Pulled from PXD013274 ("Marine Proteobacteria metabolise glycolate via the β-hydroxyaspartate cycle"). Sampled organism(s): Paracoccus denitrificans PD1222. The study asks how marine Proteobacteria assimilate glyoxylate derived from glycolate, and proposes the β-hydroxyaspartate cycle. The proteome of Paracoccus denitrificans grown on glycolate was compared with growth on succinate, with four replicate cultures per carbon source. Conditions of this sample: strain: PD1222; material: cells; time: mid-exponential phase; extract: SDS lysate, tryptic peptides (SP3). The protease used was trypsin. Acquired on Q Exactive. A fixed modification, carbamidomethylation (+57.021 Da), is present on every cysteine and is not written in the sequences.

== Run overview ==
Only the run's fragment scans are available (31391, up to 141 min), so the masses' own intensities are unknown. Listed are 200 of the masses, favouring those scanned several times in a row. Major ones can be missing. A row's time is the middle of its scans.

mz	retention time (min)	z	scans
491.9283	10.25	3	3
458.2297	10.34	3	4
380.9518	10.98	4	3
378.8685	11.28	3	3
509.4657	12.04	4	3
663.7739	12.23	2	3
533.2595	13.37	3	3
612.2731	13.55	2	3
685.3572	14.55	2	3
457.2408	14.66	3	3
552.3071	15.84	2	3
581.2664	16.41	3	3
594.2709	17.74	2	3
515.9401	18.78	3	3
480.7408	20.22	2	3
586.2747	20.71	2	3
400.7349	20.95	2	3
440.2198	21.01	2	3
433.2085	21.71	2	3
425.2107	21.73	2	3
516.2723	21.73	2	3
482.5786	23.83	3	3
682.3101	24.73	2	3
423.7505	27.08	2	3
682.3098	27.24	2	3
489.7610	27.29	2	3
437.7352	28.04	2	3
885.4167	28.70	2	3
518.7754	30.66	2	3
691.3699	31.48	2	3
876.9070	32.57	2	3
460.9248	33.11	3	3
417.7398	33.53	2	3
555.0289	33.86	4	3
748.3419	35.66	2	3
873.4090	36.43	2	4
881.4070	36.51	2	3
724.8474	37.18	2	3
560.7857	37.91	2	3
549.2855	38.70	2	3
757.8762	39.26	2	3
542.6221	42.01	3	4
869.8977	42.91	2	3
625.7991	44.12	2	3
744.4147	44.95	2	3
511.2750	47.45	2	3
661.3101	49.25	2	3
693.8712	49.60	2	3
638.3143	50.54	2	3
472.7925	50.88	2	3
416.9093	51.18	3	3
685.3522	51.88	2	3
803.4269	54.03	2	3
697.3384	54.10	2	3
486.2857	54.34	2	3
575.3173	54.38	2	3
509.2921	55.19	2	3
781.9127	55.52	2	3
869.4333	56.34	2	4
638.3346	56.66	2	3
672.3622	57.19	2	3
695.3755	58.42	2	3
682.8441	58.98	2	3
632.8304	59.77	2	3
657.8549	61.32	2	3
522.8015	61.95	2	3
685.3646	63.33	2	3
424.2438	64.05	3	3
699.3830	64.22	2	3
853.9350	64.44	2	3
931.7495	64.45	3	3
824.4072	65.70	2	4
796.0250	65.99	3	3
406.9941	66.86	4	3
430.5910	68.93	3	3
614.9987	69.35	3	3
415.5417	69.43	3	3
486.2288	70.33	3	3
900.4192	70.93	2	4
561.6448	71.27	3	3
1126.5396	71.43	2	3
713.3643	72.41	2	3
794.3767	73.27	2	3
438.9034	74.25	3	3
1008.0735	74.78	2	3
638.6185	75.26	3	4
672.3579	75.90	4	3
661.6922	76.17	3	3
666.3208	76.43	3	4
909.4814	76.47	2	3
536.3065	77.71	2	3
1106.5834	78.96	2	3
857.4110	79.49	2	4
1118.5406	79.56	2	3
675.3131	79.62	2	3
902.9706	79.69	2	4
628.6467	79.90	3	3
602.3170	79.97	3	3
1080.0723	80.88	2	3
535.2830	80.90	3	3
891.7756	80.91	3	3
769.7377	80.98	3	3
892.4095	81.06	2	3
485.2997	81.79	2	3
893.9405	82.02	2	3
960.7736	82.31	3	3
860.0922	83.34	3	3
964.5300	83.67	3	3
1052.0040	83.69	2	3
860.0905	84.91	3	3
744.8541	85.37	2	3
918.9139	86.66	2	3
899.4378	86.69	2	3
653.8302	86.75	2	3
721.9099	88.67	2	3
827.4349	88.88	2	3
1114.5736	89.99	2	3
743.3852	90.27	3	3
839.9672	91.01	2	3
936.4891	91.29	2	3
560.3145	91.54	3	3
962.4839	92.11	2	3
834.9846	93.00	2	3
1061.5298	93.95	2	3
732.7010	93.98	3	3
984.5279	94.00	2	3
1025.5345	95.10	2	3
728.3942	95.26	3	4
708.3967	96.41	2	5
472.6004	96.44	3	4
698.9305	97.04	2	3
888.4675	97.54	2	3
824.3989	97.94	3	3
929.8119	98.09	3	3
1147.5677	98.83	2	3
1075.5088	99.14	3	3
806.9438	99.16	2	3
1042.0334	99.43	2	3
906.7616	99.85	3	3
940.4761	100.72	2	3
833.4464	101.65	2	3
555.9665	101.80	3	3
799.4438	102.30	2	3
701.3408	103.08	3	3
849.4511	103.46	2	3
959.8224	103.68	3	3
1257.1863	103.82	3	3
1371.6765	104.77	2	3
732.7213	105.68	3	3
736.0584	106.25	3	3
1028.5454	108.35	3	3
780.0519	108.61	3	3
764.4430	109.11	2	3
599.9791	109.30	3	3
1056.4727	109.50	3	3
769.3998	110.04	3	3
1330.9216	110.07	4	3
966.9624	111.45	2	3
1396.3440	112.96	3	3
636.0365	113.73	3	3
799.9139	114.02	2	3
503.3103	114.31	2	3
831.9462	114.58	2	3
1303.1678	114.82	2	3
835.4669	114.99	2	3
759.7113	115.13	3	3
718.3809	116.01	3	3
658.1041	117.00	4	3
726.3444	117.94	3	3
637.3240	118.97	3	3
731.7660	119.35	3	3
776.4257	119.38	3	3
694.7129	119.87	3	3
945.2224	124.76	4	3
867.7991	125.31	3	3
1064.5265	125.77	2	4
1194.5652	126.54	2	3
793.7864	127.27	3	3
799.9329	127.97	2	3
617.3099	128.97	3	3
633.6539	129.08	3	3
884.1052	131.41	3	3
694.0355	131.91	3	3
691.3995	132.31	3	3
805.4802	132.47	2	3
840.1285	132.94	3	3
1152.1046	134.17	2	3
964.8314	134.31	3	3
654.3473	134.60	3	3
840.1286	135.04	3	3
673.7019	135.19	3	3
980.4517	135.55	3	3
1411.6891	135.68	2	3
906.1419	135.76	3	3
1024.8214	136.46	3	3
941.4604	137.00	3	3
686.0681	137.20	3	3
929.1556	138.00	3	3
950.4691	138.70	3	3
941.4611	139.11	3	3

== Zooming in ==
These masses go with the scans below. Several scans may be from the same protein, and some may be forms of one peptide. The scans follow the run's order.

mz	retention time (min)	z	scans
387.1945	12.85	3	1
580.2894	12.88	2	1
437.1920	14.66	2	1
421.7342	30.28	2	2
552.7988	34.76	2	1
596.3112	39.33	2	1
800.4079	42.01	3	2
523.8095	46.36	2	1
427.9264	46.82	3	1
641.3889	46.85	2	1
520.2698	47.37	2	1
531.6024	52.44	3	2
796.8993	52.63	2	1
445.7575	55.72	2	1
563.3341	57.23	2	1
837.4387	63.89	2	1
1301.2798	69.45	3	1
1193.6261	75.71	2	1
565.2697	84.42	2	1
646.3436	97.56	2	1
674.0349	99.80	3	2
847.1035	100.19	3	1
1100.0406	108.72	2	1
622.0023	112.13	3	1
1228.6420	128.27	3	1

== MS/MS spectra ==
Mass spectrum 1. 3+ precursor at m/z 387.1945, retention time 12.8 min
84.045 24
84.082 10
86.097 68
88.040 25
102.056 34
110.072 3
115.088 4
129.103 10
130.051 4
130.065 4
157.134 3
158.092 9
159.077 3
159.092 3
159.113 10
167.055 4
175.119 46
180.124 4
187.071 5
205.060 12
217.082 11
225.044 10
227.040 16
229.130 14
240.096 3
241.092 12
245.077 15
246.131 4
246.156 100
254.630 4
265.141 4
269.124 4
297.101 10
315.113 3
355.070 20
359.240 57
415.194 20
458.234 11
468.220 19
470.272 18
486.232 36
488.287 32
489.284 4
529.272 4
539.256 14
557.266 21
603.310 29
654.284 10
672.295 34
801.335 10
Labelled peaks: [(175.119, "y1+"), (246.156, "y2+"), (359.240, "y3+"), (180.124, "y3++"), (488.287, "y4+"), (603.310, "y5+"), (415.194, "b3+"), (486.232, "b4+"), (557.266, "b5+"), (672.295, "b6+"), (801.335, "b7+"), (158.092, "y1-NH3+"), (229.130, "y2-NH3+"), (470.272, "y4-H2O+"), (269.124, "b2-NH3+"), (468.220, "b4-H2O+"), (539.256, "b5-H2O+"), (654.284, "b6-H2O+"), (102.056, "a1+"), (458.234, "a4+"), (529.272, "a5+"), (159.077, "AD-CO internal"), (187.071, "AD internal"), (217.082, "DE-CO internal"), (245.077, "DE internal"), (84.045, "E-H2O immonium"), (86.097, "L/I immonium"), (88.040, "D immonium")]
Top candidate: EREAADEIAR, 0.99

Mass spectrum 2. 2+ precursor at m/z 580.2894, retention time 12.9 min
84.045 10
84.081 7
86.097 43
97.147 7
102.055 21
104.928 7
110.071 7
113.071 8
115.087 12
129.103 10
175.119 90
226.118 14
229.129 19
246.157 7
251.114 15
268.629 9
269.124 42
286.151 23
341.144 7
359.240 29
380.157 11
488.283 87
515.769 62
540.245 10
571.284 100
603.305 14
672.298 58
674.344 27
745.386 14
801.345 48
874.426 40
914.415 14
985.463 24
The same neutral mass as scan 1, at another charge and at about the same time. Recurring here: that scan's b6+, b7+, y1+, y2+, y3+, y4+ and y5+.
Labelled peaks: [(175.119, "y1+"), (246.157, "y2+"), (359.240, "y3+"), (488.283, "y4+"), (603.305, "y5+"), (674.344, "y6+"), (745.386, "y7+"), (874.426, "y8+"), (515.769, "y9++"), (286.151, "b2+"), (672.298, "b6+"), (801.345, "b7+"), (914.415, "b8+"), (985.463, "b9+"), (229.129, "y2-NH3+"), (269.124, "b2-NH3+"), (540.245, "b5-NH3+"), (102.055, "a1+"), (571.284, "precursor-H2O++"), (84.045, "E-H2O immonium"), (86.097, "L/I immonium")]
Top candidate: EREAADEIAR, 0.99

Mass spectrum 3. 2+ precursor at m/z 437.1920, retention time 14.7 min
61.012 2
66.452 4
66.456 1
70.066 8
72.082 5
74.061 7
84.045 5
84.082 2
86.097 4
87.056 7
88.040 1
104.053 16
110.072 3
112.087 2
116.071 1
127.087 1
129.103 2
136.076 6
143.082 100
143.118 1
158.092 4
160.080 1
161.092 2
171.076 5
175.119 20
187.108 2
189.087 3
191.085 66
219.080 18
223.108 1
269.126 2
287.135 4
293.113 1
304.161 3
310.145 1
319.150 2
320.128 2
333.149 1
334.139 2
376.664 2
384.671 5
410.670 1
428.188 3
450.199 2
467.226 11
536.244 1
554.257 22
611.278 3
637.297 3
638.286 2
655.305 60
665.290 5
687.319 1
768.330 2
Labelled peaks: [(175.119, "y1+"), (304.161, "y2+"), (467.226, "y3+"), (554.257, "y4+"), (655.305, "y5+"), (219.080, "b2+"), (320.128, "b3+"), (158.092, "y1-NH3+"), (287.135, "y2-NH3+"), (450.199, "y3-NH3+"), (536.244, "y4-H2O+"), (637.297, "y5-H2O+"), (319.150, "y5-H2O++"), (768.330, "y6-H2O+"), (384.671, "y6-H2O++"), (191.085, "a2+"), (428.188, "precursor-H2O++"), (161.092, "TS-CO internal"), (171.076, "TS-H2O internal"), (189.087, "TS internal"), (293.113, "YE internal"), (74.061, "T immonium"), (84.045, "E-H2O immonium"), (104.053, "M immonium"), (112.087, "R-NH3 immonium"), (136.076, "Y immonium")]
Top candidate: SMTSYER, 0.99

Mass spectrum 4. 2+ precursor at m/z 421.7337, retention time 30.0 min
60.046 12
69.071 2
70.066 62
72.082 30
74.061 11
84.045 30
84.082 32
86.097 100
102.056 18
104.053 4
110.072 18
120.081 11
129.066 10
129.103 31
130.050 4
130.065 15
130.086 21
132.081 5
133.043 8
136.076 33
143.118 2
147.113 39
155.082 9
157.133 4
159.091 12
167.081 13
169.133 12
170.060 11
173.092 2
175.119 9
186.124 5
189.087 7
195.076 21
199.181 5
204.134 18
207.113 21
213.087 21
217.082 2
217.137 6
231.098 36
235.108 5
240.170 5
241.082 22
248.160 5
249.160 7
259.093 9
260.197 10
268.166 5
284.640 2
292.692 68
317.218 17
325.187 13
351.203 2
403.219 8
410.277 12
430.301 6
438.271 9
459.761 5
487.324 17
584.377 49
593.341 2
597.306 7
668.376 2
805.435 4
Labelled peaks: [(147.113, "y1+"), (260.197, "y2+"), (317.218, "y3+"), (430.301, "y4+"), (487.324, "y5+"), (584.377, "y6+"), (292.692, "y6++"), (259.093, "b2+"), (129.103, "y1-H2O+"), (130.086, "y1-NH3+"), (241.082, "b2-H2O+"), (102.056, "a1+"), (231.098, "a2+"), (155.082, "PG internal"), (268.166, "PGL internal"), (325.187, "PGLG internal"), (438.271, "PGLGI internal"), (70.066, "P immonium"), (84.045, "E-H2O immonium"), (84.082, "K-NH3 immonium"), (86.097, "L/I immonium")]
Top candidate: EEPGLGIK, 0.99

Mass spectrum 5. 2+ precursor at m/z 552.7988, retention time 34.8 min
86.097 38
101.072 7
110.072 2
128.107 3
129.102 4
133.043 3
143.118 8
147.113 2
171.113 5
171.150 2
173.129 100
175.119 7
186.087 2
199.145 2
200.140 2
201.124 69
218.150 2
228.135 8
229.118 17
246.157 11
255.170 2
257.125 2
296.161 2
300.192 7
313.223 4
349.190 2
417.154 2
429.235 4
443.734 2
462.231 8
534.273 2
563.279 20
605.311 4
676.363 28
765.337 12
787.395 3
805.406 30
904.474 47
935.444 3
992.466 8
Labelled peaks: [(175.119, "y1+"), (246.157, "y2+"), (462.231, "y4+"), (563.279, "y5+"), (676.363, "y6+"), (805.406, "y7+"), (904.474, "y8+"), (201.124, "b2+"), (300.192, "b3+"), (429.235, "b4+"), (787.395, "y7-H2O+"), (443.734, "y8-H2O++"), (173.129, "a2+"), (171.150, "VV-CO internal"), (199.145, "VV internal"), (229.118, "VE internal"), (86.097, "L/I immonium")]
Top candidate: TVVELTSEAR, 0.99
Likely co-fragmented peptide: IGGICANAMAK (2+, m/z 553.28): y1+ 147.113, b2+ 171.113, y2+ 218.150, b3+ 228.135, y3+ 349.190, y5+ 534.273, y6+ 605.311, y7+ 765.337, y9+ 935.444, y10+ 992.466

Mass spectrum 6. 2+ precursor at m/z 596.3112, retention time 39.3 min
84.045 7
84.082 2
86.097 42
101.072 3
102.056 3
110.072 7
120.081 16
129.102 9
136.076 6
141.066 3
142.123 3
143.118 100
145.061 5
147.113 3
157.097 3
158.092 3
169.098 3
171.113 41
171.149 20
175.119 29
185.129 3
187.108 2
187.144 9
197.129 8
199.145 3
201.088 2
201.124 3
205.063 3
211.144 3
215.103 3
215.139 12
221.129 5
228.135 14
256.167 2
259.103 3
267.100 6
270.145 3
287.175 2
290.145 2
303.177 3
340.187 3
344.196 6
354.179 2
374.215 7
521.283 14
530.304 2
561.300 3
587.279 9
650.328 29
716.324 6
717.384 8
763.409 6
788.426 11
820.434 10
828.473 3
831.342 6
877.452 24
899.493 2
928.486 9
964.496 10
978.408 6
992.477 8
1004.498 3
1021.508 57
Labelled peaks: [(175.119, "y1+"), (303.177, "y2+"), (374.215, "y3+"), (521.283, "y4+"), (650.328, "y5+"), (763.409, "y6+"), (820.434, "y7+"), (877.452, "y8+"), (1021.508, "y10+"), (171.113, "b2+"), (228.135, "b3+"), (158.092, "y1-NH3+"), (354.179, "b5-H2O+"), (143.118, "a2+"), (129.102, "VG-CO internal"), (145.061, "GS internal"), (157.097, "VG internal"), (259.103, "GSGG internal"), (84.045, "E-H2O immonium"), (86.097, "L/I immonium"), (101.072, "Q immonium"), (102.056, "E immonium"), (120.081, "F immonium")]
Top candidate: AVGSGGIEFAQR, 0.99

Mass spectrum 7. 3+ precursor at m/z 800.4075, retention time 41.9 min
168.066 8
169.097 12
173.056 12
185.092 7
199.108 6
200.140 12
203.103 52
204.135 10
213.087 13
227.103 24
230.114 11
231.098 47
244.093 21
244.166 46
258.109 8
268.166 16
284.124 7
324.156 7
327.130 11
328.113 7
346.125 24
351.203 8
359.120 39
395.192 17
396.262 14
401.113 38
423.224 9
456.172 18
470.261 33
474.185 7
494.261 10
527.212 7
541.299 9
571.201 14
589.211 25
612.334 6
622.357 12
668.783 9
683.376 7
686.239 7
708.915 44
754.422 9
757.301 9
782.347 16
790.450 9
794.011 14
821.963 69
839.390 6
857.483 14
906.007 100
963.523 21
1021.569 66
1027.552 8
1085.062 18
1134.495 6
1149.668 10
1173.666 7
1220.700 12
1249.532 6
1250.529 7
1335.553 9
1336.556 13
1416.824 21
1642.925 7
Labelled peaks: [(244.166, "y2+"), (470.261, "y4+"), (541.299, "y5+"), (612.334, "y6+"), (683.376, "y7+"), (1021.569, "y11+"), (1149.668, "y12+"), (1220.700, "y13+"), (1416.824, "y15+"), (708.915, "y15++"), (1642.925, "y17+"), (821.963, "y17++"), (857.483, "y18++"), (906.007, "y19++"), (963.523, "y20++"), (1027.552, "y22++"), (1085.062, "y23++"), (231.098, "b2+"), (346.125, "b3+"), (474.185, "b5+"), (589.211, "b6+"), (757.301, "b8+"), (213.087, "b2-H2O+"), (328.113, "b3-H2O+"), (456.172, "b5-H2O+"), (571.201, "b6-H2O+"), (203.103, "a2+"), (169.097, "PA internal"), (173.056, "DG internal"), (199.108, "PE-CO internal"), (200.140, "AK internal"), (227.103, "PE internal"), (244.093, "DGA internal"), (268.166, "PVA internal"), (284.124, "ADP internal"), (324.156, "PEP internal"), (359.120, "DGAD internal"), (395.192, "PAPE internal"), (396.262, "PVAK internal"), (423.224, "PEPV internal"), (494.261, "PEPVA internal"), (622.357, "PEPVAK internal")]
Top candidate: TEDGADPAPEPVAKPAVAAAAPEPK, 0.90

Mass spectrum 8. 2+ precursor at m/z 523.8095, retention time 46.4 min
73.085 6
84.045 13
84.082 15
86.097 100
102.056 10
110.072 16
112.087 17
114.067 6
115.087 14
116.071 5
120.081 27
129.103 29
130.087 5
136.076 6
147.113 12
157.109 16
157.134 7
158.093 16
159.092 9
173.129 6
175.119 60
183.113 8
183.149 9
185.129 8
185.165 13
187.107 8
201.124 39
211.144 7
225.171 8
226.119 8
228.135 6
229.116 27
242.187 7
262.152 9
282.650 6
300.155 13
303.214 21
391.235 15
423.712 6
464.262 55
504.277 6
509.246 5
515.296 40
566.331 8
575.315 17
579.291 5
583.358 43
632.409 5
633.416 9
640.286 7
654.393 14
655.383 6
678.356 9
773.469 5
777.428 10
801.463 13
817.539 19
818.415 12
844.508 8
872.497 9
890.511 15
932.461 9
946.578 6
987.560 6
Labelled peaks: [(175.119, "y1+"), (464.262, "y4+"), (579.291, "y5+"), (678.356, "y6+"), (777.428, "y7+"), (890.511, "y8+"), (583.358, "b5+"), (654.393, "b6+"), (801.463, "b7+"), (872.497, "b8+"), (157.109, "y1-H2O+"), (158.093, "y1-NH3+"), (566.331, "b5-NH3+"), (773.469, "a7+"), (844.508, "a8+"), (515.296, "precursor-NH3++"), (86.097, "L/I immonium"), (112.087, "R-NH3 immonium"), (120.081, "F immonium")]
Top candidate: RLVVDAFAR, 0.99

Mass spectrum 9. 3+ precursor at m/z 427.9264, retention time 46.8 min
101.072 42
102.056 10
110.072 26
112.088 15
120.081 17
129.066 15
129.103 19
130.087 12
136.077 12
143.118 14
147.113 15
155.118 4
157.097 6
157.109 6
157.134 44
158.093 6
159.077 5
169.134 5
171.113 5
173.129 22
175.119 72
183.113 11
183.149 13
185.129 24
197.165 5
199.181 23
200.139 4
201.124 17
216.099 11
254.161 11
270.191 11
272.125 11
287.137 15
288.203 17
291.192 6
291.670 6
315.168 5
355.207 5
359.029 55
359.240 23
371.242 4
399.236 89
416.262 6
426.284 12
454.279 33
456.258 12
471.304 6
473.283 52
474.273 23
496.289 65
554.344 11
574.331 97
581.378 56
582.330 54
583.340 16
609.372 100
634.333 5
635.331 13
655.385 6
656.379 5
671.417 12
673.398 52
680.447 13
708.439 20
Labelled peaks: [(175.119, "y1+"), (288.203, "y2+"), (359.240, "y3+"), (473.283, "y4+"), (574.331, "y5+"), (673.398, "y6+"), (270.191, "b2+"), (399.236, "b3+"), (496.289, "b4+"), (609.372, "b5+"), (708.439, "b6+"), (157.109, "y1-H2O+"), (158.093, "y1-NH3+"), (456.258, "y4-NH3+"), (655.385, "y6-H2O+"), (656.379, "y6-NH3+"), (371.242, "a3+"), (581.378, "a5+"), (680.447, "a6+"), (157.134, "AI-CO internal"), (173.129, "VT-CO internal"), (183.113, "VT-H2O internal"), (185.129, "AI internal"), (201.124, "VT internal"), (216.099, "TN internal"), (287.137, "TNA internal"), (315.168, "VTN internal"), (102.056, "E immonium"), (112.088, "R-NH3 immonium")]
Top candidate: RLEPIVTNAIR, 0.99

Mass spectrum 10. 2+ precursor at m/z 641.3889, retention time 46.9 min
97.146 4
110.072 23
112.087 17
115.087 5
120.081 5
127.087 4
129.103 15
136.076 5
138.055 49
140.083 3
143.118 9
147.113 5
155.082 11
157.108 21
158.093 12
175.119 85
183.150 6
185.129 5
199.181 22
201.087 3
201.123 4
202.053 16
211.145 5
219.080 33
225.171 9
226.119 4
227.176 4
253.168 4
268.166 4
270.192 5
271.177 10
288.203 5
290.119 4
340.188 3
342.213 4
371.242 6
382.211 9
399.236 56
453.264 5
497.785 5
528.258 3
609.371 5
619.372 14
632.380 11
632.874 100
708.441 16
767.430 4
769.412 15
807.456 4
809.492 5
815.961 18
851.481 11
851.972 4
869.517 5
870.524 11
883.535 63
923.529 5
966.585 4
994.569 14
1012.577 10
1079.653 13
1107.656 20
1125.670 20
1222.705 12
The same neutral mass as scan 9, at another charge and at about the same time. The peaks in common include that scan's b2+, b3+, b5+, b6+, y1+ and y2+.
Labelled peaks: [(175.119, "y1+"), (288.203, "y2+"), (883.535, "y8+"), (1012.577, "y9+"), (1125.670, "y10+"), (270.192, "b2+"), (399.236, "b3+"), (609.371, "b5+"), (708.441, "b6+"), (809.492, "b7+"), (923.529, "b8+"), (994.569, "b9+"), (497.785, "b9++"), (1107.656, "b10+"), (157.108, "y1-H2O+"), (158.093, "y1-NH3+"), (271.177, "y2-NH3+"), (342.213, "y3-NH3+"), (253.168, "b2-NH3+"), (382.211, "b3-NH3+"), (453.264, "b8-H2O++"), (371.242, "a3+"), (1079.653, "a10+"), (632.380, "precursor-H2O++"), (632.874, "precursor-NH3++"), (183.150, "PI-CO internal"), (185.129, "AI internal"), (201.123, "VT internal"), (211.145, "PI internal"), (340.188, "LEP internal"), (112.087, "R-NH3 immonium")]
Top candidate: RLEPIVTNAIR, 0.99

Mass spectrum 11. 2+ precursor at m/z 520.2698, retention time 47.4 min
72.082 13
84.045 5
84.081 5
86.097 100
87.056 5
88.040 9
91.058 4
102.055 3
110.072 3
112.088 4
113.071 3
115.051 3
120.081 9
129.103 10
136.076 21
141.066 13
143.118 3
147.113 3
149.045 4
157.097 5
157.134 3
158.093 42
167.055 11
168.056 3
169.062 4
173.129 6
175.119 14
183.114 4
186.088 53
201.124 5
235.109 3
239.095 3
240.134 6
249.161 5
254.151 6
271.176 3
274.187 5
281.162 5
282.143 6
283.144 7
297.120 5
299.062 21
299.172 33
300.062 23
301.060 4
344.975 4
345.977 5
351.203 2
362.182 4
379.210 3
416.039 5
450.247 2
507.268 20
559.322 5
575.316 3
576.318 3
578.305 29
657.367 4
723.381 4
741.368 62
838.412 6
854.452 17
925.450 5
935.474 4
Labelled peaks: [(175.119, "y1+"), (379.210, "y3+"), (450.247, "y4+"), (507.268, "y5+"), (578.305, "y6+"), (741.368, "y7+"), (854.452, "y8+"), (186.088, "b2+"), (299.172, "b3+"), (362.182, "y3-NH3+"), (169.062, "b2-NH3+"), (281.162, "b3-H2O+"), (282.143, "b3-NH3+"), (87.056, "a1+"), (158.093, "a2+"), (271.176, "a3+"), (235.109, "YA internal"), (86.097, "L/I immonium"), (112.088, "R-NH3 immonium"), (120.081, "F immonium"), (136.076, "Y immonium")]
Top candidate: NAIYAGAFGR, 0.99

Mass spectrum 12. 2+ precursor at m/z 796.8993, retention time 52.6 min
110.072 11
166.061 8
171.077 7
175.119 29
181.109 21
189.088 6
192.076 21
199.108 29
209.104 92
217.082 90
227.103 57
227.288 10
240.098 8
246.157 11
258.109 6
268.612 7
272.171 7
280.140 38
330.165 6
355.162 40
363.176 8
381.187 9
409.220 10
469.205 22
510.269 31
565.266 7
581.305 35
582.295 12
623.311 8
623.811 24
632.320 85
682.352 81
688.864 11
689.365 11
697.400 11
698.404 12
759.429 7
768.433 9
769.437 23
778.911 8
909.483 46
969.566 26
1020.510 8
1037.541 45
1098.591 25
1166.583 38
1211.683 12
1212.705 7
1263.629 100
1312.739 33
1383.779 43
Labelled peaks: [(175.119, "y1+"), (246.157, "y2+"), (409.220, "y3+"), (510.269, "y4+"), (581.305, "y5+"), (682.352, "y6+"), (909.483, "y8+"), (1037.541, "y9+"), (1166.583, "y10+"), (1263.629, "y11+"), (632.320, "y11++"), (688.864, "y12++"), (217.082, "b2+"), (330.165, "b3+"), (1020.510, "y9-NH3+"), (623.311, "y11-H2O++"), (623.811, "y11-NH3++"), (189.088, "a2+"), (199.108, "PE-CO internal"), (227.103, "PE internal"), (240.098, "EQ-H2O internal"), (258.109, "EQ internal"), (355.162, "PEQ internal"), (469.205, "PEQN internal"), (689.365, "y12++ 13C")]
Top candidate: TDLPEQNLTATYAR, 0.99
Likely co-fragmented peptide: AHATLESLAGPVATPR (2+, m/z 795.93): b2+ 209.104, y2+ 272.171, b3+ 280.140, b4+ 381.187, y7+ 697.400, y8+ 768.433

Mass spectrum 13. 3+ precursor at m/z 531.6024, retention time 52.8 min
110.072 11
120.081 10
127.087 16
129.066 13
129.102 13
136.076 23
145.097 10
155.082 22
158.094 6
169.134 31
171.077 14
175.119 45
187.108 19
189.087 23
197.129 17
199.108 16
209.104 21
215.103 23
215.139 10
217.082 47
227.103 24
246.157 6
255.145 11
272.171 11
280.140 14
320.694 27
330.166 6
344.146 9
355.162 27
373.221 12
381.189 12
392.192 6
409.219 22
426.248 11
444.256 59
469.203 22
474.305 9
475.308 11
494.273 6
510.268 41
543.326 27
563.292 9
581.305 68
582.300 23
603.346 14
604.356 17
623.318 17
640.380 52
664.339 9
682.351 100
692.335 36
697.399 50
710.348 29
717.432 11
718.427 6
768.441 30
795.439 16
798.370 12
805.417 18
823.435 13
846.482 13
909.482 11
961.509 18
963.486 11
The same neutral mass as scan 12, in a different charge state and at about the same time. Shared peaks include scan 12's b3+, y1+, y2+, y3+, y4+, y5+, y6+ and y8+.
Labelled peaks: [(175.119, "y1+"), (246.157, "y2+"), (409.219, "y3+"), (510.268, "y4+"), (581.305, "y5+"), (682.351, "y6+"), (795.439, "y7+"), (909.482, "y8+"), (217.082, "b2+"), (330.166, "b3+"), (798.370, "b7+"), (158.094, "y1-NH3+"), (392.192, "y3-NH3+"), (563.292, "y5-H2O+"), (664.339, "y6-H2O+"), (623.318, "y11-H2O++"), (189.087, "a2+"), (355.162, "PEQ internal"), (469.203, "PEQN internal"), (136.076, "Y immonium")]
Top candidate: TDLPEQNLTATYAR, 0.99
Likely co-fragmented peptide: AHATLESLAGPVATPR (3+, m/z 530.96): b2+ 209.104, y2+ 272.171, b3+ 280.140, y3+ 373.221, b4+ 381.189, y4+ 444.256, b5+ 494.273, y5+ 543.326, y6+ 640.380, y7+ 697.399, b7+ 710.348, y8+ 768.441, b8+ 823.435

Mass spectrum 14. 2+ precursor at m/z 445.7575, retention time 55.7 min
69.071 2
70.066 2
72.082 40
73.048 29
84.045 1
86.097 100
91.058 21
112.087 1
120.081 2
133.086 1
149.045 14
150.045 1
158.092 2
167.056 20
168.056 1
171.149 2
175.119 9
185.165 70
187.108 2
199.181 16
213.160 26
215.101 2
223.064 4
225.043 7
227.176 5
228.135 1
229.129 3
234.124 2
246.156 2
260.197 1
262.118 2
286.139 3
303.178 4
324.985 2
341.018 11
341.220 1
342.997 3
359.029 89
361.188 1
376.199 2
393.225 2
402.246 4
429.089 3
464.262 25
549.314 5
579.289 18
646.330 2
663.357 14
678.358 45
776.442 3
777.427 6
Against scan 8, this peptide measures about 156.10 Da lighter. Recurring here: that scan's y1+, y4+, y5+, y6+ and y7+.
Labelled peaks: [(175.119, "y1+"), (246.156, "y2+"), (393.225, "y3+"), (464.262, "y4+"), (579.289, "y5+"), (678.358, "y6+"), (777.427, "y7+"), (213.160, "b2+"), (158.092, "y1-NH3+"), (229.129, "y2-NH3+"), (376.199, "y3-NH3+"), (185.165, "a2+"), (187.108, "VD-CO internal"), (215.101, "VD internal"), (286.139, "VDA internal"), (72.082, "V immonium"), (86.097, "L/I immonium"), (112.087, "R-NH3 immonium"), (120.081, "F immonium")]
Top candidate: LVVDAFAR, 0.99

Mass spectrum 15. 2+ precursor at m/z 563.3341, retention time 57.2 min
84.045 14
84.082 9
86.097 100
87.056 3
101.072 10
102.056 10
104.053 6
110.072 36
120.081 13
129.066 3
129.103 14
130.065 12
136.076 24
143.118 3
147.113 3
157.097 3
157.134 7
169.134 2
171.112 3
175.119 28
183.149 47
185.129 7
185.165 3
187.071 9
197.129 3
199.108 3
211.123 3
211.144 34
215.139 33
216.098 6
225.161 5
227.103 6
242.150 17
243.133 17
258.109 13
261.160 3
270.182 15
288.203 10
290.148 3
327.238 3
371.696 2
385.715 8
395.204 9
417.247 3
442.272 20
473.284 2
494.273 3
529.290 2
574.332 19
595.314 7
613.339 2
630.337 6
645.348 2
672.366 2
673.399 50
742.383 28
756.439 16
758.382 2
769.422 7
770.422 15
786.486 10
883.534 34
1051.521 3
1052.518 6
Compared with scan 9, this peptide measures about 156.10 Da lighter. The peaks in common include that scan's y1+, y2+, y4+, y5+ and y6+. Moved by the same mass: scan 9's b3+ to 243.133 (b2+ here).
Labelled peaks: [(175.119, "y1+"), (288.203, "y2+"), (473.284, "y4+"), (574.332, "y5+"), (673.399, "y6+"), (786.486, "y7+"), (883.534, "y8+"), (442.272, "y8++"), (243.133, "b2+"), (215.139, "a2+"), (157.134, "AI-CO internal"), (183.149, "PI-CO internal"), (185.129, "AI internal"), (199.108, "EP-CO internal"), (211.144, "PI internal"), (216.098, "TN internal"), (227.103, "EP internal"), (84.045, "E-H2O immonium"), (86.097, "L/I immonium"), (87.056, "N immonium"), (102.056, "E immonium")]
Top candidate: LEPIVTNAIR, 0.99

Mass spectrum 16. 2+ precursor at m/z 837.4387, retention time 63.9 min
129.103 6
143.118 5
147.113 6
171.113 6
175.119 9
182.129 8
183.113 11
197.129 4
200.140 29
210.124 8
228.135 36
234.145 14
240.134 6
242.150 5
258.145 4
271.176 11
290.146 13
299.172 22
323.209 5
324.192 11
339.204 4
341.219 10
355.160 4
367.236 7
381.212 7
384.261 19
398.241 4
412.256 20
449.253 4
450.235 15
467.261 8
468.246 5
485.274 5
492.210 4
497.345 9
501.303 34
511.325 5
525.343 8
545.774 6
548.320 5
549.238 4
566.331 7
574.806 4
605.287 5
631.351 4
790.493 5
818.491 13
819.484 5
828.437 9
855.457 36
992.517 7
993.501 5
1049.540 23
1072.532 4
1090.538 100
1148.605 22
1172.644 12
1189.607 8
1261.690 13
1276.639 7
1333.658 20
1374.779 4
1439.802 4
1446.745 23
Labelled peaks: [(175.119, "y1+"), (290.146, "y2+"), (492.210, "y4+"), (605.287, "y5+"), (1090.538, "y10+"), (545.774, "y10++"), (1189.607, "y11+"), (1276.639, "y12+"), (1333.658, "y13+"), (1446.745, "y14+"), (228.135, "b2+"), (341.219, "b3+"), (398.241, "b4+"), (485.274, "b5+"), (1072.532, "y10-H2O+"), (210.124, "b2-H2O+"), (323.209, "b3-H2O+"), (324.192, "b3-NH3+"), (381.212, "b4-NH3+"), (467.261, "b5-H2O+"), (468.246, "b5-NH3+"), (566.331, "b6-H2O+"), (200.140, "a2+"), (828.437, "precursor-H2O++"), (197.129, "VP internal"), (240.134, "LGS-H2O internal"), (258.145, "LGS internal")]
Top candidate: QVLGSVPSTTVLSDDR, 0.99
Likely co-fragmented peptide: GLGALIVGHPQEPGLSK (2+, m/z 836.97): y1+ 147.113, b2+ 171.113, y2+ 234.145, b4+ 299.172, b5+ 412.256, y5+ 501.303, b6+ 525.343, b9+ 818.491, y8+ 855.457, y9+ 992.517, y10+ 1049.540, y11+ 1148.605, b12+ 1172.644, y12+ 1261.690, y13+ 1374.779, b15+ 1439.802

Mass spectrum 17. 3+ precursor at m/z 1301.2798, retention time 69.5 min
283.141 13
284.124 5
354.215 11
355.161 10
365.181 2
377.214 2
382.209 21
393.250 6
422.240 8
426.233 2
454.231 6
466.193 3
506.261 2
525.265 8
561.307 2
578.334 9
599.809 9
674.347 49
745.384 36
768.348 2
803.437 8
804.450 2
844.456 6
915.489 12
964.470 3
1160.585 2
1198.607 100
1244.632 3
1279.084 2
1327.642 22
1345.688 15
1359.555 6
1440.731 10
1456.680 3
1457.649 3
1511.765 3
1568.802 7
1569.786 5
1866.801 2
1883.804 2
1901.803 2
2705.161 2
Labelled peaks: [(377.214, "y3+"), (506.261, "y4+"), (674.347, "y6+"), (745.384, "y7+"), (844.456, "y8+"), (915.489, "y9+"), (1198.607, "y12+"), (599.809, "y12++"), (1327.642, "y13+"), (1440.731, "y14+"), (1511.765, "y15+"), (1568.802, "y16+"), (1279.084, "y25++"), (283.141, "b3+"), (382.209, "b4+"), (578.334, "b6+"), (803.437, "b8+"), (1244.632, "b13+"), (1345.688, "b14+"), (1457.649, "y29-NH3++"), (365.181, "b4-NH3+"), (561.307, "b6-NH3+"), (354.215, "a4+"), (284.124, "EPG internal"), (355.161, "PGEA internal"), (393.250, "PVPV internal"), (422.240, "PVPQ internal"), (454.231, "PGEAV internal"), (525.265, "PGEAVA internal")]
Top candidate: ANPVPVPQPASDATPSDDESETQGALEPGEAVAPAETTR, 0.90

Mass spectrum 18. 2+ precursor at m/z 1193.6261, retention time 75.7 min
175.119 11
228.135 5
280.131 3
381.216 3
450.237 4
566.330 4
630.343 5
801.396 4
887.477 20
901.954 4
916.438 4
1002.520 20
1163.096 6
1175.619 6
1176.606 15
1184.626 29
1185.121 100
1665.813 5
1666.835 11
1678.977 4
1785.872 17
Against scan 16, the neutral mass is about 712.37 Da heavier. The peaks in common include that scan's b2+ and y1+. Shifted by that mass, divided by the ion's charge: scan 16's y2+ to 1002.520 (y8+ here), y10++ to 901.954 (y16++ here).
Labelled peaks: [(175.119, "y1+"), (630.343, "y5+"), (887.477, "y7+"), (1002.520, "y8+"), (901.954, "y16++"), (228.135, "b2+"), (801.396, "y14-NH3++"), (1785.872, "y16-NH3+"), (381.216, "b4-NH3+"), (566.330, "b6-H2O+"), (1184.626, "precursor-H2O++"), (1185.121, "precursor-NH3++")]
Top candidate: QVLGSVPSTTVLSDDRTPLMNR, 0.90

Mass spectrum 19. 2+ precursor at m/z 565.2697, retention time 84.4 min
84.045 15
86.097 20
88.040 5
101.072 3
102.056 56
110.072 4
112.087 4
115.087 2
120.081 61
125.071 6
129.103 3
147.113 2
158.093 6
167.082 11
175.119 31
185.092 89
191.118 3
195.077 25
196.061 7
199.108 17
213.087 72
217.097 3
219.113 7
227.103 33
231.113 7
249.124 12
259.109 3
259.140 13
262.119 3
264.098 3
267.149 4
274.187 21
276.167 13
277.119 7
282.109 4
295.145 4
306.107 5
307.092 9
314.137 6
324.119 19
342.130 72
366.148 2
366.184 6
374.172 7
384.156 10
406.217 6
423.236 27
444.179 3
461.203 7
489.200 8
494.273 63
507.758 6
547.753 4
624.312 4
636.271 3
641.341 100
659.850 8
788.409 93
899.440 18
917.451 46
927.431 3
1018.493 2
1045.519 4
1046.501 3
Labelled peaks: [(175.119, "y1+"), (276.167, "y2+"), (423.236, "y3+"), (494.273, "y4+"), (641.341, "y5+"), (788.409, "y6+"), (917.451, "y7+"), (507.758, "y8++"), (213.087, "b2+"), (342.130, "b3+"), (489.200, "b4+"), (636.271, "b5+"), (158.093, "y1-NH3+"), (259.140, "y2-NH3+"), (624.312, "y5-NH3+"), (899.440, "y7-H2O+"), (195.077, "b2-H2O+"), (324.119, "b3-H2O+"), (88.040, "a1+"), (185.092, "a2+"), (314.137, "a3+"), (461.203, "a4+"), (191.118, "FA-CO internal"), (199.108, "PE-CO internal"), (219.113, "FA internal"), (227.103, "PE internal"), (231.113, "FT-H2O internal"), (249.124, "FT internal"), (259.109, "EF-H2O internal"), (267.149, "FF-CO internal"), (277.119, "EF internal"), (295.145, "FF internal"), (366.184, "FFA internal"), (374.172, "PEF internal"), (84.045, "E-H2O immonium"), (102.056, "E immonium"), (112.087, "R-NH3 immonium"), (120.081, "F immonium")]
Top candidate: DPEFFAFTR, 0.99

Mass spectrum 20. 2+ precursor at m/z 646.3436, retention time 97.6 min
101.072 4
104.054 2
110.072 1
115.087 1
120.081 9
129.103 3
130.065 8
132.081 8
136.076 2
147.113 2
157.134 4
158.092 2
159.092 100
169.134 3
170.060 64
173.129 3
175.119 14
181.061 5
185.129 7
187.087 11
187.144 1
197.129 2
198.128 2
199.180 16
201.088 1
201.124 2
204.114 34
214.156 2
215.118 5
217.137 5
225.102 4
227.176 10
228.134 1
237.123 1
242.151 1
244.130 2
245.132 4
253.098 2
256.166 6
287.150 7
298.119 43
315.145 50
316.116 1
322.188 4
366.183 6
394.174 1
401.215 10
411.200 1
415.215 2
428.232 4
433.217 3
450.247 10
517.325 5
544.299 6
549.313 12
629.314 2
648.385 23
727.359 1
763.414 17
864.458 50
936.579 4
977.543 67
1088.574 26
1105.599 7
Labelled peaks: [(175.119, "y1+"), (322.188, "y2+"), (450.247, "y3+"), (549.313, "y4+"), (648.385, "y5+"), (763.414, "y6+"), (864.458, "y7+"), (977.543, "y8+"), (1105.599, "y9+"), (315.145, "b2+"), (428.232, "b3+"), (158.092, "y1-NH3+"), (433.217, "y3-NH3+"), (1088.574, "y9-NH3+"), (544.299, "y9-H2O++"), (298.119, "b2-NH3+"), (411.200, "b3-NH3+"), (287.150, "a2+"), (214.156, "QI-CO internal"), (228.134, "VQ internal"), (242.151, "QI internal"), (101.072, "Q immonium"), (120.081, "F immonium"), (159.092, "W immonium")]
Top candidate: WQITDVVQFR, 0.99

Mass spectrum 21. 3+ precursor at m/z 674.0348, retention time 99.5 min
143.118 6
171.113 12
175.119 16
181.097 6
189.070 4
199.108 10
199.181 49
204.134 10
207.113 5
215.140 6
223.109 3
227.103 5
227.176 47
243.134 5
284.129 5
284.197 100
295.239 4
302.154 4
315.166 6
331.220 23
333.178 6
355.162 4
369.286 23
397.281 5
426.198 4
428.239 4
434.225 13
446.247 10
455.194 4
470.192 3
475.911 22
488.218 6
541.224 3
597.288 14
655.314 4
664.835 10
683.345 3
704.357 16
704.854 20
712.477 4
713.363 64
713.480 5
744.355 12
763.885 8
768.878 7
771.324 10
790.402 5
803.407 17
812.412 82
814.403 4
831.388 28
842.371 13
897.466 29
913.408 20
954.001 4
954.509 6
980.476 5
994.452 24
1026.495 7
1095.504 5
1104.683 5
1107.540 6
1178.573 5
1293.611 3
Labelled peaks: [(175.119, "y1+"), (331.220, "y2+"), (446.247, "y3+"), (664.835, "y11++"), (713.363, "y12++"), (763.885, "y13++"), (812.412, "y14++"), (897.466, "y16++"), (954.001, "y17++"), (227.176, "b2+"), (284.197, "b3+"), (397.281, "b4+"), (428.239, "y3-H2O+"), (954.509, "y8-NH3+"), (704.357, "y12-H2O++"), (704.854, "y12-NH3++"), (803.407, "y14-H2O++"), (199.181, "a2+"), (369.286, "a4+"), (143.118, "LG-CO internal"), (171.113, "LG internal"), (181.097, "PT-H2O internal"), (199.108, "PT internal"), (455.194, "PPME internal"), (655.314, "PPMEVT internal")]
Top candidate: ILGLPTPPMEVTPLDDRR, 0.99
Likely co-fragmented peptide: MGLADPEGAALYSFYTEGK (3+, m/z 673.98): b2+ 189.070, y2+ 204.134, b3+ 302.154, y3+ 333.178, y4+ 434.225, b5+ 488.218, y5+ 597.288, y6+ 744.355, y7+ 831.388, b9+ 842.371, b10+ 913.408, y8+ 994.452, b11+ 1026.495, y9+ 1107.540, y10+ 1178.573

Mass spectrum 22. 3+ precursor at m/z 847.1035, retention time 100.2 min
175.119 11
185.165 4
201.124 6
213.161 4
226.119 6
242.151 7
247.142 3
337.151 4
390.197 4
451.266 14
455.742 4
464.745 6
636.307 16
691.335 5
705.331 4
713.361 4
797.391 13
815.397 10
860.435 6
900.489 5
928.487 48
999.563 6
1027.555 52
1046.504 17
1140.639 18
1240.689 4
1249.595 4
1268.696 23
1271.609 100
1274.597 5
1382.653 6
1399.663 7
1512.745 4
Labelled peaks: [(175.119, "y1+"), (451.266, "y3+"), (713.361, "y5+"), (860.435, "y6+"), (1046.504, "y8+"), (1271.609, "y10+"), (636.307, "y10++"), (1399.663, "y11+"), (1512.745, "y12+"), (815.397, "b8+"), (928.487, "b9+"), (464.745, "b9++"), (1027.555, "b10+"), (1140.639, "b11+"), (1268.696, "b12+"), (691.335, "y11-H2O++"), (797.391, "b8-H2O+"), (455.742, "b9-H2O++"), (900.489, "a9+"), (999.563, "a10+"), (185.165, "LV-CO internal"), (201.124, "SL internal"), (213.161, "LV internal"), (226.119, "QP internal"), (242.151, "IQ internal")]
Top candidate: ALRGENSSLVIQPQGEFFDYLR, 0.90

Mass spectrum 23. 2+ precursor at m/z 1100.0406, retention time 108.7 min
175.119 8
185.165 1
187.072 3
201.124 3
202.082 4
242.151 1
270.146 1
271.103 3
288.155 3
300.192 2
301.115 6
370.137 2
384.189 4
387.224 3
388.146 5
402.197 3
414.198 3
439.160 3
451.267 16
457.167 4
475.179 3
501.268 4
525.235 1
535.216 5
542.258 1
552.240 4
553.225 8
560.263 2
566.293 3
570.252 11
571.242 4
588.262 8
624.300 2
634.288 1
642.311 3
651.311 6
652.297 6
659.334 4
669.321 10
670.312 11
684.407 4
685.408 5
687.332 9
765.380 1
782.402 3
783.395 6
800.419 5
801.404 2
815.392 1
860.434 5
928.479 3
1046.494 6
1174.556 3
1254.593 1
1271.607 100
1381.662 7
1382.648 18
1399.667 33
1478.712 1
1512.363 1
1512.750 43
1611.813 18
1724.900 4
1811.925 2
Against scan 22, this peptide measures about 340.22 Da lighter. The peaks in common include that scan's y1+, y3+, y6+, y8+, y10+, y11+ and y12+. Moved by the same mass: scan 22's b8+ to 475.179 (b5+ here), b9+ to 588.262 (b6+ here), b10+ to 687.332 (b7+ here), b11+ to 800.419 (b8+ here), b12+ to 928.479 (b9+ here).
Labelled peaks: [(175.119, "y1+"), (451.267, "y3+"), (566.293, "y4+"), (860.434, "y6+"), (1046.494, "y8+"), (1174.556, "y9+"), (1271.607, "y10+"), (1399.667, "y11+"), (1512.750, "y12+"), (1611.813, "y13+"), (1724.900, "y14+"), (1811.925, "y15+"), (187.072, "b2+"), (301.115, "b3+"), (388.146, "b4+"), (475.179, "b5+"), (588.262, "b6+"), (687.332, "b7+"), (800.419, "b8+"), (928.479, "b9+"), (1381.662, "y11-H2O+"), (1382.648, "y11-NH3+"), (370.137, "b4-H2O+"), (457.167, "b5-H2O+"), (570.252, "b6-H2O+"), (571.242, "b6-NH3+"), (669.321, "b7-H2O+"), (670.312, "b7-NH3+"), (782.402, "b8-H2O+"), (783.395, "b8-NH3+"), (659.334, "a7+"), (201.124, "SL internal"), (202.082, "NS internal"), (242.151, "IQ internal"), (270.146, "SSL-H2O internal"), (288.155, "SSL internal"), (300.192, "SLV internal"), (387.224, "SSLV internal"), (402.197, "NSSL internal")]
Top candidate: GENSSLVIQPQGEFFDYLR, 0.99

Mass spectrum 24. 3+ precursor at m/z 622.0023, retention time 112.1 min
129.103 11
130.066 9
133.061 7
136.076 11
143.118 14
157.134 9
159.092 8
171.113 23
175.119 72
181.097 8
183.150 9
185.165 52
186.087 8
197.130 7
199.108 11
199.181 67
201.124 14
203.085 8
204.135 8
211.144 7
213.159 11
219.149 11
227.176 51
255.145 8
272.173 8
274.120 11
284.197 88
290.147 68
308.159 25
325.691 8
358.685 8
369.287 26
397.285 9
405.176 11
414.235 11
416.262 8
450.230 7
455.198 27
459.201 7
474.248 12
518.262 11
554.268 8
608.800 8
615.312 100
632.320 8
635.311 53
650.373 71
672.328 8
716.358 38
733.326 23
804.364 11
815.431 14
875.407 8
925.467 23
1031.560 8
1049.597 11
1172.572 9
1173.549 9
Relative to scan 21, the neutral mass is about 156.10 Da lighter. Shared peaks include scan 21's b2+, b3+, b4+ and y1+. Moved by the same mass, divided by the ion's charge: that scan's y3+ to 290.147 (y2+ here), y12++ to 635.311 (y11++ here).
Labelled peaks: [(175.119, "y1+"), (290.147, "y2+"), (405.176, "y3+"), (518.262, "y4+"), (615.312, "y5+"), (308.159, "y5++"), (716.358, "y6+"), (358.685, "y6++"), (815.431, "y7+"), (1172.572, "y10+"), (635.311, "y11++"), (227.176, "b2+"), (284.197, "b3+"), (397.285, "b4+"), (1031.560, "b10-H2O+"), (199.181, "a2+"), (369.287, "a4+"), (143.118, "LG-CO internal"), (171.113, "LG internal"), (181.097, "PT-H2O internal"), (183.150, "LP-CO internal"), (199.108, "PT internal"), (201.124, "VT internal"), (211.144, "LP internal"), (455.198, "PPME internal"), (554.268, "PPMEV internal")]
Top candidate: ILGLPTPPMEVTPLDDR, 0.99

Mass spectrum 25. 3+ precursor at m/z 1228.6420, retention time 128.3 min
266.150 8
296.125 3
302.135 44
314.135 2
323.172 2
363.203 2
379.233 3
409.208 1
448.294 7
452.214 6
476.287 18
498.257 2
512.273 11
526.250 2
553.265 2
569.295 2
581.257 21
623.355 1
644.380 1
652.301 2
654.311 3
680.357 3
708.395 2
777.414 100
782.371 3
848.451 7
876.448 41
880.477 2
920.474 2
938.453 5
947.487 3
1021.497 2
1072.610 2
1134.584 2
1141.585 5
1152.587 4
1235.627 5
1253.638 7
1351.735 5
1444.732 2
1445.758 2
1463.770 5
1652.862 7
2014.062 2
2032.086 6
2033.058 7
Labelled peaks: [(302.135, "y3+"), (512.273, "y5+"), (680.357, "y7+"), (777.414, "y8+"), (1072.610, "y11+"), (1652.862, "y16+"), (526.250, "b5+"), (654.311, "b7+"), (782.371, "b9+"), (938.453, "b11+"), (1152.587, "b13+"), (1253.638, "b14+"), (1463.770, "b16+"), (2032.086, "b22+"), (1021.497, "b12-H2O+"), (1134.584, "b13-H2O+"), (1235.627, "b14-H2O+"), (1445.758, "b16-H2O+"), (2014.062, "b22-H2O+"), (498.257, "a5+"), (266.150, "APP internal"), (296.125, "PES-H2O internal"), (314.135, "PES internal"), (323.172, "PPQ internal"), (363.203, "PPAP internal"), (379.233, "PAPL internal"), (452.214, "PPQE internal"), (476.287, "PPAPL internal"), (569.295, "PESLAA internal"), (581.257, "PPQEE internal")]
Top candidate: EGEPLGAGAGVTLTPLPESLAAPPQEEPVVPPAPLPAD, 0.90

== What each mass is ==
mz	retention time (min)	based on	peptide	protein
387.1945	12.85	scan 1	EREAADEIAR	Protease FtsH subunit HflC (A1B894)
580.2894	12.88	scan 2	EREAADEIAR	Protease FtsH subunit HflC (A1B894)
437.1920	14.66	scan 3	SMTSYER	Protease FtsH subunit HflC (A1B894)
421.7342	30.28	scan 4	EEPGLGIK	Protease FtsH subunit HflC (A1B894)
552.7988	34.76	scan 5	TVVELTSEAR	Protease FtsH subunit HflC (A1B894)
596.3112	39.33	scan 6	AVGSGGIEFAQR	Protease FtsH subunit HflC (A1B894)
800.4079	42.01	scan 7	TEDGADPAPEPVAKPAVAAAAPEPK	-
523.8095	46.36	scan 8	RLVVDAFAR	Protease FtsH subunit HflC (A1B894)
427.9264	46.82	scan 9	RLEPIVTNAIR	Protease FtsH subunit HflC (A1B894)
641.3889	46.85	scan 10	RLEPIVTNAIR	Protease FtsH subunit HflC (A1B894)
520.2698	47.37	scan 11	NAIYAGAFGR	Protease FtsH subunit HflC (A1B894)
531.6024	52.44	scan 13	TDLPEQNLTATYAR	Protease FtsH subunit HflC (A1B894)
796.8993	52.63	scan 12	TDLPEQNLTATYAR	Protease FtsH subunit HflC (A1B894)
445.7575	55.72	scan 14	LVVDAFAR	Protease FtsH subunit HflC (A1B894)
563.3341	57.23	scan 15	LEPIVTNAIR	Protease FtsH subunit HflC (A1B894)
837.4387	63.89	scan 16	QVLGSVPSTTVLSDDR	Protease FtsH subunit HflC (A1B894)
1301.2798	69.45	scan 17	ANPVPVPQPASDATPSDDESETQGALEPGEAVAPAETTR	Protease FtsH subunit HflC (A1B894)
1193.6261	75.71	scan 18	QVLGSVPSTTVLSDDRTPLMNR	Protease FtsH subunit HflC (A1B894)
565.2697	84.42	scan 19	DPEFFAFTR	Protease FtsH subunit HflC (A1B894)
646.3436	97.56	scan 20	WQITDVVQFR	Protease FtsH subunit HflC (A1B894)
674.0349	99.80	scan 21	ILGLPTPPMEVTPLDDRR	Protease FtsH subunit HflC (A1B894)
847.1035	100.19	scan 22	ALRGENSSLVIQPQGEFFDYLR	Protease FtsH subunit HflC (A1B894)
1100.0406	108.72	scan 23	GENSSLVIQPQGEFFDYLR	Protease FtsH subunit HflC (A1B894)
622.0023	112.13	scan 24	ILGLPTPPMEVTPLDDR	Protease FtsH subunit HflC (A1B894)
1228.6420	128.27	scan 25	EGEPLGAGAGVTLTPLPESLAAPPQEEPVVPPAPLPAD	Protease FtsH subunit HflC (A1B894)

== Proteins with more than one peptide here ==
- Scans 1, 2, 3, 4, 5, 6, 8, 9, 10, 11, 12, 13, 14, 15, 16, 17, 18, 19, 20, 21, 22, 23, 24 and 25: 21 peptides of Protease FtsH subunit HflC (Pden_3671, A1B894). These scans cover residues 46-53, 67-102, 104-148, 172-185, 191-200, 215-224, 239-286 and 293-369 of its 369 residues.